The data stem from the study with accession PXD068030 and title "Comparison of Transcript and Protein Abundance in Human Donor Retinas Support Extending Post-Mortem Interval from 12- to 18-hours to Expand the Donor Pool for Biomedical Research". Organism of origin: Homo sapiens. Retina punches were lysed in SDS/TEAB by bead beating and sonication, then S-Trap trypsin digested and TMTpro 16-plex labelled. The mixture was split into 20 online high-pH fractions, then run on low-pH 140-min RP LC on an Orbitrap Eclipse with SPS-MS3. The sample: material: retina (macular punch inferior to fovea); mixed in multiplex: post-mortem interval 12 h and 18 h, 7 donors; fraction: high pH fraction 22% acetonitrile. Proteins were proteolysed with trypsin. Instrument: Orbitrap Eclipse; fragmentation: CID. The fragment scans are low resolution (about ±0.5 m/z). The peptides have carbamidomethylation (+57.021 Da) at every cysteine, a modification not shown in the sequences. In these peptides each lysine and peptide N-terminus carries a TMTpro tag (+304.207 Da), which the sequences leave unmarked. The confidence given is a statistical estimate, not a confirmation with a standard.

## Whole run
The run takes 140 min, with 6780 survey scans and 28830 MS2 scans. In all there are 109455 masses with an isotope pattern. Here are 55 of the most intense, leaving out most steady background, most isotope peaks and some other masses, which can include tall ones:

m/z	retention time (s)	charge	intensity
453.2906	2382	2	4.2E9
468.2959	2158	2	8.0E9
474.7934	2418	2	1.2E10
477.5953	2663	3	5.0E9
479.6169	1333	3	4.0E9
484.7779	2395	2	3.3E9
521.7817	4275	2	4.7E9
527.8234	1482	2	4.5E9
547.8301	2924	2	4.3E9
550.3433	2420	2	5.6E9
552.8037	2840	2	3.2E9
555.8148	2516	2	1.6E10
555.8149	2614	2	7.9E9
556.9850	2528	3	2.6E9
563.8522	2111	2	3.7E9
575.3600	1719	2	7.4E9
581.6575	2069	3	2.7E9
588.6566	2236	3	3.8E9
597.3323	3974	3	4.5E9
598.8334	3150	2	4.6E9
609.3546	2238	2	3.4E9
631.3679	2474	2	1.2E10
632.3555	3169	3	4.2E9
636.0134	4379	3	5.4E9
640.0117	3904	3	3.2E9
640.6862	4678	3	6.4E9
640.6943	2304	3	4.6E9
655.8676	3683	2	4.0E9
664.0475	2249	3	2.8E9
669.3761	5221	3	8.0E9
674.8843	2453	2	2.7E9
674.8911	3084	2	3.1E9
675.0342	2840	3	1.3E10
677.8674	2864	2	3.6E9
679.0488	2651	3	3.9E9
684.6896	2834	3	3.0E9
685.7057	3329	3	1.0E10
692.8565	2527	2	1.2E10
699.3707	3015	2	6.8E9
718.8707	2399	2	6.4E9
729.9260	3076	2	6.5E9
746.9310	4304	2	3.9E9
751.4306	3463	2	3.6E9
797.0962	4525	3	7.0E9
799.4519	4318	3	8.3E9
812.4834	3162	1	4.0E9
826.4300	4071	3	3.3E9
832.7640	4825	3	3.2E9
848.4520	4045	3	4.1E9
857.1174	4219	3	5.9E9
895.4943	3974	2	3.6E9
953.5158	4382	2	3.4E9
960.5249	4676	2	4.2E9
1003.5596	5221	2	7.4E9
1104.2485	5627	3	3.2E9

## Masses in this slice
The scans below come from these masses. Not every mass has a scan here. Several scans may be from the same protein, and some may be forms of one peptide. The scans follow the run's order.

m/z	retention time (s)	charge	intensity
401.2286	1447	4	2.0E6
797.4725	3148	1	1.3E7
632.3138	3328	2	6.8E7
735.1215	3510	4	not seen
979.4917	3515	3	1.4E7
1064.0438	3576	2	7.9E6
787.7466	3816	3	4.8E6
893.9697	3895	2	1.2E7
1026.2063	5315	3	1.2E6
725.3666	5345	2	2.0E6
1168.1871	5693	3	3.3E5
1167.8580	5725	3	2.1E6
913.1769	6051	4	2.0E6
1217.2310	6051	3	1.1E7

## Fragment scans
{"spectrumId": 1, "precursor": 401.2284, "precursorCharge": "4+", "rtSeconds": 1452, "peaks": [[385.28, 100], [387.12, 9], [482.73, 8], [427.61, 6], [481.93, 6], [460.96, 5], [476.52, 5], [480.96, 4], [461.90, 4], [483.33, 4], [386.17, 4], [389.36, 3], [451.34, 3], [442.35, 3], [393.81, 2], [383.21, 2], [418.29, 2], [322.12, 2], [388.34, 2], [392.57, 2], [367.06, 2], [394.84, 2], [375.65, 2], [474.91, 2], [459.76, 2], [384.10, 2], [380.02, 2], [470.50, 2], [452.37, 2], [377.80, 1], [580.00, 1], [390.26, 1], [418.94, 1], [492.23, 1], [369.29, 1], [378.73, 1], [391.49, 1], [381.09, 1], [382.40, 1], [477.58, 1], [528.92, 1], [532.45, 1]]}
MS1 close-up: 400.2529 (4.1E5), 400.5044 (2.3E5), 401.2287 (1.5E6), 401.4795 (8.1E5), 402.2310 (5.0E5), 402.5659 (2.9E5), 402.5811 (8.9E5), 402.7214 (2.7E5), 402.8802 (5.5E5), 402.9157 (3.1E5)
Top hit: none found

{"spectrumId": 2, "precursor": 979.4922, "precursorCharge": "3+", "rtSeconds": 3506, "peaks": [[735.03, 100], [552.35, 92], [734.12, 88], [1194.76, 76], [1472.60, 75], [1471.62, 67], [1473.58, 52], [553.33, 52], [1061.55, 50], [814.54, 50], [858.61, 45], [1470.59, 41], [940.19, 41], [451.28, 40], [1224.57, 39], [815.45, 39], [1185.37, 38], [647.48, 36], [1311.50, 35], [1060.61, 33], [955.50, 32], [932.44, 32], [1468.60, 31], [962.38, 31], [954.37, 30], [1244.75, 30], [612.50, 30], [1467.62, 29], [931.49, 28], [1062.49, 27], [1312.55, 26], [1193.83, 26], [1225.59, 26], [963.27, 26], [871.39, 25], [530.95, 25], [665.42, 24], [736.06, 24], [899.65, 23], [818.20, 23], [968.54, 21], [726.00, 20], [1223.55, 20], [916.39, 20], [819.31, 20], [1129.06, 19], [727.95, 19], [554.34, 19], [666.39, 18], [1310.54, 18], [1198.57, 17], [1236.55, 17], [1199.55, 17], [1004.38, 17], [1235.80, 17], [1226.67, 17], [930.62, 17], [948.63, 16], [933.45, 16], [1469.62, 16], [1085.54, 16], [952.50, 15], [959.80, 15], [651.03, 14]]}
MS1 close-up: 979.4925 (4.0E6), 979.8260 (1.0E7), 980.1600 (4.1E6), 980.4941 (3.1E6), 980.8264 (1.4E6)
Top hit: TIQGNIEYSCPATNECEITK, 99%
Peaks accounted for: y1 451.28, y2 552.35, y3 665.42, y5 954.37, y10++ 734.12, b3 647.48, b6 931.49, b7 1060.61, b7++ 530.95, b8 1223.55, b8++ 612.50, b9 1310.54, b10 1470.59

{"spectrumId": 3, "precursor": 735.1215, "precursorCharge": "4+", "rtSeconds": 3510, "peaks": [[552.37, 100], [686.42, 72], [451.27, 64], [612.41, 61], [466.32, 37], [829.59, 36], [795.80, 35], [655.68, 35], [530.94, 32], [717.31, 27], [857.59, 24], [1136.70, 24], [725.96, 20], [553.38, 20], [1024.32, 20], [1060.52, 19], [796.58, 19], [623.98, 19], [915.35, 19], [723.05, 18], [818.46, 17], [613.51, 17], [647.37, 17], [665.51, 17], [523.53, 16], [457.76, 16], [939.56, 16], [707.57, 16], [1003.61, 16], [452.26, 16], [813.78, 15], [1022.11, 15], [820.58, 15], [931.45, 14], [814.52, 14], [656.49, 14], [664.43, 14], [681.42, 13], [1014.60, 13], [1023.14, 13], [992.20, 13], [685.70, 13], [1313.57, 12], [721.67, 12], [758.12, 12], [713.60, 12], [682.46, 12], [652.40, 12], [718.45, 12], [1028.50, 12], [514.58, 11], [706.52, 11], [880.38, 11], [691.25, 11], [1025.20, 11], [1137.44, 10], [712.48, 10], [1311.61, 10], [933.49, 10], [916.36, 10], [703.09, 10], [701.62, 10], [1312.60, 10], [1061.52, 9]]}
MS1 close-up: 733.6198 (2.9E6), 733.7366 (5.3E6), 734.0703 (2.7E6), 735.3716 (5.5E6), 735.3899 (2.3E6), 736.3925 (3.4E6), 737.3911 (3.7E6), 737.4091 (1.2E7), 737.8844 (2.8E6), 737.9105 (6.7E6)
Top hit: TIQGNIEYSCPATNECEITK at M+1, 98%
Peaks accounted for: y1 451.27, y2 552.37, y3 665.51, y11++ 813.78, y12++ 857.59, y14++ 1003.61, b3 647.37, b5 818.46, b6 931.45, b6++ 466.32, b7++ 530.94, b8++ 612.41, b15++ 992.20, b4-H2O 686.42, b17++ or y17-H2O++ 1136.70, y1 isotope 452.26, y2 isotope 553.38

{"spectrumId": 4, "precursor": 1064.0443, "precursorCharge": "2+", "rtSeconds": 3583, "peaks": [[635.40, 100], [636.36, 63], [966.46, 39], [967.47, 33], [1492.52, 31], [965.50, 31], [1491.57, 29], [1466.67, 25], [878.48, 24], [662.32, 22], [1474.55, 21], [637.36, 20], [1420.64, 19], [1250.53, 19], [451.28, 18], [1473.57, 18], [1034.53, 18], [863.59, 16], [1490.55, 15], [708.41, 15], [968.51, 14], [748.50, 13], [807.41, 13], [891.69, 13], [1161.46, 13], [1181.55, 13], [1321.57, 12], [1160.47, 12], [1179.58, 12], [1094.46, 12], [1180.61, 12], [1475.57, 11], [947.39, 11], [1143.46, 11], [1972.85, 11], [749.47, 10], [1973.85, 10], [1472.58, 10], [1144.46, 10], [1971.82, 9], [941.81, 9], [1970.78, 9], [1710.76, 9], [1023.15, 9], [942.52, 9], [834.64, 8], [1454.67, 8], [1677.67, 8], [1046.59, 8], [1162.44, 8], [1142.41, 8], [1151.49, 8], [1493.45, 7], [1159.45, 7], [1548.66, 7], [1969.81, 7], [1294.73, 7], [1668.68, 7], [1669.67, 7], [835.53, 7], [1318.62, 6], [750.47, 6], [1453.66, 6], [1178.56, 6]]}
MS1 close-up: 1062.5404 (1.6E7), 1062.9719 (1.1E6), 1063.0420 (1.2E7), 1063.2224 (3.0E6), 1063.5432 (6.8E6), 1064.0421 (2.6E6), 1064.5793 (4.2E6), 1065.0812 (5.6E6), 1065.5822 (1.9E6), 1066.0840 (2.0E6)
Top hit: SGN(deam)GNAAATAEENSPK, 50%; SGNGN(deam)AAATAEENSPK, 10%
These differ only in where the modification sits.
Peaks accounted for, taking the likeliest candidate: y1 451.28, y3 635.40, y5 878.48, y8 1179.58, y9 1250.53, y10 1321.57, b13 1492.52, b13-H2O 1474.55, b13-H2O isotope 1475.57, b13 isotope 1493.45

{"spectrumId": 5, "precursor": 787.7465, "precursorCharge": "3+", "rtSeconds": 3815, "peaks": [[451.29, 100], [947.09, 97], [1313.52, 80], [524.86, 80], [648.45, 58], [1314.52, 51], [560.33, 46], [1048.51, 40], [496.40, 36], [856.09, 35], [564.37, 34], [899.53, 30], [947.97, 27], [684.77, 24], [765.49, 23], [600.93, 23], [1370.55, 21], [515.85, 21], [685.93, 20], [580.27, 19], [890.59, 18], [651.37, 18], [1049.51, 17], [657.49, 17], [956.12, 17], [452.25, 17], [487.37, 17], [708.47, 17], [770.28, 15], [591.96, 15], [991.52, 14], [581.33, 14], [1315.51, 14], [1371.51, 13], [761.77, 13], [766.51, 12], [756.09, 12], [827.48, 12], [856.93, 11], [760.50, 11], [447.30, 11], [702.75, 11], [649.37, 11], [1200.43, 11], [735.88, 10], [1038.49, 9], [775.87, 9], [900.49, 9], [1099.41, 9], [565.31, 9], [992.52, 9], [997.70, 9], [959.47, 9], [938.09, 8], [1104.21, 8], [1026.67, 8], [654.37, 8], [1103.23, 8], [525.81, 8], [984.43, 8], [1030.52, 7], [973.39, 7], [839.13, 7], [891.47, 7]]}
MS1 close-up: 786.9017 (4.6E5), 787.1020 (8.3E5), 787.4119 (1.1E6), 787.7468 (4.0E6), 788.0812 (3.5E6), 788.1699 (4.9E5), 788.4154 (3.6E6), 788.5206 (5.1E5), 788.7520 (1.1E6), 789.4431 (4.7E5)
Top hit: LCQDYDTIGPEGGSLK, 99%
Peaks accounted for: y1 451.29, y2 564.37, y3 651.37, y4 708.47, y5 765.49, y7 991.52, y7++ 496.40, y8 1048.51, y8++ 524.86, b5 984.43, b6 1099.41, b7 1200.43, b8 1313.52, b8++ 657.49, b9 1370.55, b12++ 827.48, b13++ 856.09, b14++ 899.53, b15++ 956.12, y7-H2O 973.39, y8-H2O 1030.52, y8-H2O++ 515.85, b2-H2O 560.33, b8-H2O++ 648.45, b14-H2O++ 890.59, b15-H2O++ 947.09, y1 isotope 452.25, y2 isotope 565.31, y5 isotope 766.51, y7 isotope 992.52, y8 isotope 1049.51, b8 isotope 1314.52, b9 isotope 1371.51

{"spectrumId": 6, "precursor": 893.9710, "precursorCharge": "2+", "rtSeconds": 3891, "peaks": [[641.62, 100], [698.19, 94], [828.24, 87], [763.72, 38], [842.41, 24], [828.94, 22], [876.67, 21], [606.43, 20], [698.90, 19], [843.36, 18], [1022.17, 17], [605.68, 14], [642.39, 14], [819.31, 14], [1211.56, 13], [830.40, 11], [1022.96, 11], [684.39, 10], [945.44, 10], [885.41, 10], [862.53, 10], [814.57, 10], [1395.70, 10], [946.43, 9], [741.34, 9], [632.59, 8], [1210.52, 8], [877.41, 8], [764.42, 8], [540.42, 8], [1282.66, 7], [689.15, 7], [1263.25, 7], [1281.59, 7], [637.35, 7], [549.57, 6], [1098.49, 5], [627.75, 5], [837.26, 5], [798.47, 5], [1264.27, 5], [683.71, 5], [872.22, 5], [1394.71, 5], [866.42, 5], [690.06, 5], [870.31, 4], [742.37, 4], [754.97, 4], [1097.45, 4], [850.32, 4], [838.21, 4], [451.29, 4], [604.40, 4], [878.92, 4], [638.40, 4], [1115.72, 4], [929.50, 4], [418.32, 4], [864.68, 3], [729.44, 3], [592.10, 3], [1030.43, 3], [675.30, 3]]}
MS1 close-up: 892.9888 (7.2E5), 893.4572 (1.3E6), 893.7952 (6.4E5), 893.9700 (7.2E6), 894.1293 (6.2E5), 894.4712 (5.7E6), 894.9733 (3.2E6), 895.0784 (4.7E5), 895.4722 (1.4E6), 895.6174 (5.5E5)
Top hit: IGEHTPSALAIMEN, 99%
Peaks accounted for: y9 945.44, b1 418.32, b3 604.40, b4 741.34, b5 842.41, b8 1097.45, b9 1210.52, b10 1281.59, b10++ 641.62, b11 1394.71, b11++ 698.19, b12++ 763.72, b13++ 828.24, y8-H2O 830.40, a5 814.57, b4 isotope 742.37

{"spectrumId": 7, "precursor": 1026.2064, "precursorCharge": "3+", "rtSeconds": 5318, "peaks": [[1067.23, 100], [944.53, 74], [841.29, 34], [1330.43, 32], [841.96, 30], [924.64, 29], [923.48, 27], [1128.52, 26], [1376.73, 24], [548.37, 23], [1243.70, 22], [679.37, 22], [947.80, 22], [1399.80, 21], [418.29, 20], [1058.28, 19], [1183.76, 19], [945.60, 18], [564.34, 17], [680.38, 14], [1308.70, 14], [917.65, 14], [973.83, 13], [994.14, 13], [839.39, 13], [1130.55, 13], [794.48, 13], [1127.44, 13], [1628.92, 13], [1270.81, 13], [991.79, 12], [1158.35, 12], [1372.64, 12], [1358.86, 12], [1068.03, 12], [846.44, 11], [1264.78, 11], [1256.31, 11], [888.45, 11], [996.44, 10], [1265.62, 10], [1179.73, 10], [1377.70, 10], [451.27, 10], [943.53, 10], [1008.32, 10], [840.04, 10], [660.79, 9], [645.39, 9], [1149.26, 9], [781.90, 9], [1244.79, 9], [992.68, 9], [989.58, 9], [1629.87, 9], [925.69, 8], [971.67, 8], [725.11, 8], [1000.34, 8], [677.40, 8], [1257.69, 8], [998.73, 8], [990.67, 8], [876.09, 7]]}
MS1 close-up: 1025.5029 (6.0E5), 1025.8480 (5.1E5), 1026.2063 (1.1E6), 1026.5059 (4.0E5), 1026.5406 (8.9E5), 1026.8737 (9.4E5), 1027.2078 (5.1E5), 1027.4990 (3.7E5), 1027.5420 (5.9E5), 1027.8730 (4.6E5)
Top hit: LPGAWDPAAHQGGN(deam)GVLLEGELIDVSR, 90%
Peaks accounted for: y8 888.45, y10 1130.55, y11 1243.70, y13 1399.80, y16 1628.92, y18++ 947.80, y20+++ 679.37, y21++ 1067.23, y26++ 1330.43, b1 418.29, b6 944.53, b9 1183.76, b10++ 660.79, b11++ 725.11, b13++ 781.90, b14++ 839.39, b16++ 917.65, b24++ 1358.86, b6 isotope 945.60, y16 isotope 1629.87

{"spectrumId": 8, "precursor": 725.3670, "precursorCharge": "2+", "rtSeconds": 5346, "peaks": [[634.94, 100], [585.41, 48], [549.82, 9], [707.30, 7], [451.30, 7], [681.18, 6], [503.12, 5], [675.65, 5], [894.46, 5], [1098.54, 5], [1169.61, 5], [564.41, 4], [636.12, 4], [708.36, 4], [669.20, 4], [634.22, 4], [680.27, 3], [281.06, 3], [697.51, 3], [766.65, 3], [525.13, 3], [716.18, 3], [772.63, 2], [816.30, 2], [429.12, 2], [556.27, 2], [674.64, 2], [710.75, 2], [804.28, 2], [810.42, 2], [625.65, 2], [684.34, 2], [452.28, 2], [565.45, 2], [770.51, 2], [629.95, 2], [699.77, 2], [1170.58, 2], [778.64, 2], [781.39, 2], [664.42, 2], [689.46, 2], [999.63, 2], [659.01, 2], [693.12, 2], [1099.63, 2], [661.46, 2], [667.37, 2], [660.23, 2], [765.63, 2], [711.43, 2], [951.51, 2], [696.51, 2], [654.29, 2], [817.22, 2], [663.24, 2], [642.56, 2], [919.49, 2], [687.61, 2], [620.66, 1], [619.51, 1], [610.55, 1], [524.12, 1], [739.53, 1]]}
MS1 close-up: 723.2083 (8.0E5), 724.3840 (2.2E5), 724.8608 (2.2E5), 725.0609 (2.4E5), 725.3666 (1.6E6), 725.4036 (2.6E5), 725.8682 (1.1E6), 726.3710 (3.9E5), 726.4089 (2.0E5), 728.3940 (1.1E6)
Top hit: DMETIGFAVY, 90%
Peaks accounted for: y2 281.06, y5 556.27, y7 770.51, b3 680.27, b5 894.46, b7 1098.54, b7++ 549.82, b8 1169.61, b7 isotope 1099.63, b8 isotope 1170.58

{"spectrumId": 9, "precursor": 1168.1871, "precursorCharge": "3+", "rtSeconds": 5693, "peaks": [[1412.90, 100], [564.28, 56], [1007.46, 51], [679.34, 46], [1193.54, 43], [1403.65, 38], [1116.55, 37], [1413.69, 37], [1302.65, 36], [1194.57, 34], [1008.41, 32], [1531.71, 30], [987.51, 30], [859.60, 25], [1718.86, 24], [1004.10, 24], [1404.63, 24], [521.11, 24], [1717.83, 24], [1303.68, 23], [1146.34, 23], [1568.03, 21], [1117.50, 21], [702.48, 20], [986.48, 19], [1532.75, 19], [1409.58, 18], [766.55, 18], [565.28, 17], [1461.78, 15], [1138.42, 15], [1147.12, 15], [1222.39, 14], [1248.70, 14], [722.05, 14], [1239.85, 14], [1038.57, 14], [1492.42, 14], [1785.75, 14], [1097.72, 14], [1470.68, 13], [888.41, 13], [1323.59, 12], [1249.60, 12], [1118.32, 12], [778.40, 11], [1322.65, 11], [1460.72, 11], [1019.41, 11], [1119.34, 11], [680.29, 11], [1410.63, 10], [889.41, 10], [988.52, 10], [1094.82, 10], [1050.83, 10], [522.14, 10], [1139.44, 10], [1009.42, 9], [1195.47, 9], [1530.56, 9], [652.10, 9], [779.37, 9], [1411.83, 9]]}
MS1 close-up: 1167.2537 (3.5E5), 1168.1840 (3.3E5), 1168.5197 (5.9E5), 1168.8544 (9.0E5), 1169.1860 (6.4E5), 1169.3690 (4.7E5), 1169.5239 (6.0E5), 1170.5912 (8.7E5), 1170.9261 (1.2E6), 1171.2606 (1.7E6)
Top hit: NPWGEVEWTGAWSDSSSEWNN(deam)VDPYER, 50%; NPWGEVEWTGAWSDSSSEWN(deam)NVDPYER, 45%
These differ only in where the modification sits.
Peaks accounted for, taking the likeliest candidate: y4 564.28, y5 679.34, y6 778.40, y8 1007.46, y9 1193.54, y10 1322.65, y11 1409.58, y15 1785.75, y16++ 986.48, y18++ 1050.83, b3 702.48, b5 888.41, b6 987.51, b7 1116.55, b8 1302.65, b9 1403.65, b10 1460.72, b11 1531.71, b11++ 766.55, b12 1717.83, b12++ 859.60, b15++ 1004.10, b19++ 1248.70, b22++ 1412.90, b16-H2O++ 1038.57, y4 isotope 565.28, y5 isotope 680.29, b6 isotope 988.52, y8 isotope 1008.41, b7 isotope 1117.50, y9 isotope 1194.57, b8 isotope 1303.68, b9 isotope 1404.63, y11 isotope 1410.63, b11 isotope 1532.75, b12 isotope 1718.86

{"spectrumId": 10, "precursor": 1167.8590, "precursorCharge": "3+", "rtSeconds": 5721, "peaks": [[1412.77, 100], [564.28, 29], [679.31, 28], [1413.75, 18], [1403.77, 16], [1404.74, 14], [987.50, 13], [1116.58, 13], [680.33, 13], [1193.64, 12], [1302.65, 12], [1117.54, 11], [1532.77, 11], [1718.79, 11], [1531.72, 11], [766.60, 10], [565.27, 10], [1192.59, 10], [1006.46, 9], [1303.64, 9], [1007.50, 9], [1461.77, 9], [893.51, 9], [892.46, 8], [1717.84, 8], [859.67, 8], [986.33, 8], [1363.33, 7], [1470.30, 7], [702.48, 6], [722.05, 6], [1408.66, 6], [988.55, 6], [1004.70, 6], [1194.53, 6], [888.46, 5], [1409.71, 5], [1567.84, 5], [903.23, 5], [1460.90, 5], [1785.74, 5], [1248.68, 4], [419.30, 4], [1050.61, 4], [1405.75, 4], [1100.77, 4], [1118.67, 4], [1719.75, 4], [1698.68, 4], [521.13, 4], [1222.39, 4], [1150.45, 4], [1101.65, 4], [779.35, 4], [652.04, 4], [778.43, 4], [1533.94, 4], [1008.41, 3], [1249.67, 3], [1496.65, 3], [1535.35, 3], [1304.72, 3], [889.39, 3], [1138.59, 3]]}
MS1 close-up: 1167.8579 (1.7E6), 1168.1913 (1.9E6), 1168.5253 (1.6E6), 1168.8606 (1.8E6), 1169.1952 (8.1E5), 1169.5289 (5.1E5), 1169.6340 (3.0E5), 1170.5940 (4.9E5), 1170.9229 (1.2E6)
Top hit: NPWGEVEWTGAWSDSSSEWNNVDPYER, 99%
Peaks accounted for: y4 564.28, y5 679.31, y6 778.43, y7 892.46, y8 1006.46, y9 1192.59, y11 1408.66, y16++ 986.33, y19++ 1100.77, y20++ 1193.64, b1 419.30, b3 702.48, b5 888.46, b6 987.50, b7 1116.58, b8 1302.65, b9 1403.77, b11 1531.72, b11++ 766.60, b12 1717.84, b12++ 859.67, b19++ 1248.68, y4 isotope 565.27, y5 isotope 680.33, b5 isotope 889.39, b7 isotope 1117.54, b8 isotope 1303.64, b9 isotope 1404.74, y11 isotope 1409.71, b11 isotope 1532.77, b12 isotope 1718.79

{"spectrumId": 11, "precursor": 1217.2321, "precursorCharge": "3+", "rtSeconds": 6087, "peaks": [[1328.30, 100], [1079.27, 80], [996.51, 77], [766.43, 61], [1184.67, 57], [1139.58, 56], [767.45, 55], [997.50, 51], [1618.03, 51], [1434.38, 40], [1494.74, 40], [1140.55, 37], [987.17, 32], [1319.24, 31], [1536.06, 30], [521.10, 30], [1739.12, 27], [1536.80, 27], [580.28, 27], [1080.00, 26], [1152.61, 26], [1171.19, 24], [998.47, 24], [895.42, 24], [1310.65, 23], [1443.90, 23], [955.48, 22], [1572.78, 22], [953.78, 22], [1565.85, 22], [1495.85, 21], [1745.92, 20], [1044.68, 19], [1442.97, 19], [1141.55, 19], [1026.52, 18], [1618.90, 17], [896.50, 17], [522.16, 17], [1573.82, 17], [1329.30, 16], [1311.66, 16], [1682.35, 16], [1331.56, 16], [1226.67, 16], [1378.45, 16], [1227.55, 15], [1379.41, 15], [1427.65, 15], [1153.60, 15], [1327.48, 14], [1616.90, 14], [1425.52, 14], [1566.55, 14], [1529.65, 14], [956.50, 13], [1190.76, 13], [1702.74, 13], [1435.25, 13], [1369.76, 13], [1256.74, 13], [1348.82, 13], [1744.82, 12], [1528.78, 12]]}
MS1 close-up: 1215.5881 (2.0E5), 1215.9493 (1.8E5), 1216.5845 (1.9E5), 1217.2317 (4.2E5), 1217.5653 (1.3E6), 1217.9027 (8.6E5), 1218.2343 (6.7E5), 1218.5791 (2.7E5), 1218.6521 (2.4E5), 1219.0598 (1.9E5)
Top hit: VN(deam)GSYEALSGGSTSEGFEDFTGGVTEWYELR, 90%
Peaks accounted for: y4 580.28, y5 766.43, y6 895.42, y7 996.51, y9 1152.61, y11 1310.65, y13 1572.78, y16++ 953.78, y29++ 1566.55, b6 955.48, b7 1026.52, b8 1139.58, b9 1226.67, b12 1427.65, b13 1528.78, b15 1744.82, b24++ 1327.48, b25++ 1378.45, b26++ 1442.97, b27++ 1536.06, y6 isotope 896.50, b6 isotope 956.50, y7 isotope 997.50, b8 isotope 1140.55, y9 isotope 1153.60, b9 isotope 1227.55, y11 isotope 1311.66, y13 isotope 1573.82

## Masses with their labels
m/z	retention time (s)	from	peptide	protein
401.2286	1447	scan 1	unassigned	-
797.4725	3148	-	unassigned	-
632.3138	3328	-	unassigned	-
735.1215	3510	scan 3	TIQGNIEYSCPATNECEITK at M+1	ESRRG (or a close relative)
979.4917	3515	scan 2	TIQGNIEYSCPATNECEITK	ESRRG (or a close relative)
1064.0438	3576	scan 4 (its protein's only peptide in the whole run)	SGN(deam)GNAAATAEENSPK (uncertain)	HMBS, if the peptide is right (rests on one peptide)
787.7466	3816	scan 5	LCQDYDTIGPEGGSLK	ANK1
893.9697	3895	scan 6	IGEHTPSALAIMEN	ALDOA
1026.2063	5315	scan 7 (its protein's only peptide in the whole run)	LPGAWDPAAHQGGN(deam)GVLLEGELIDVSR	ARPIN (rests on one peptide)
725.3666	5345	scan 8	DMETIGFAVY	CAPN1
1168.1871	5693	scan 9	NPWGEVEWTGAWSDSSSEWNN(deam)VDPYER (site uncertain)	CAPN1
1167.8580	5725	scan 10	NPWGEVEWTGAWSDSSSEWNNVDPYER	CAPN1
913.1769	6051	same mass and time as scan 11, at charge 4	VN(deam)GSYEALSGGSTSEGFEDFTGGVTEWYELR	CAPN1
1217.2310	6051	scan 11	VN(deam)GSYEALSGGSTSEGFEDFTGGVTEWYELR	CAPN1

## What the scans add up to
- Scans 8, 9, 10 and 11: 3 peptides of Calpain-1 catalytic subunit (CAPN1, P07384). These scans cover residues 198-228, 296-322 and 437-446 of its 714 residues.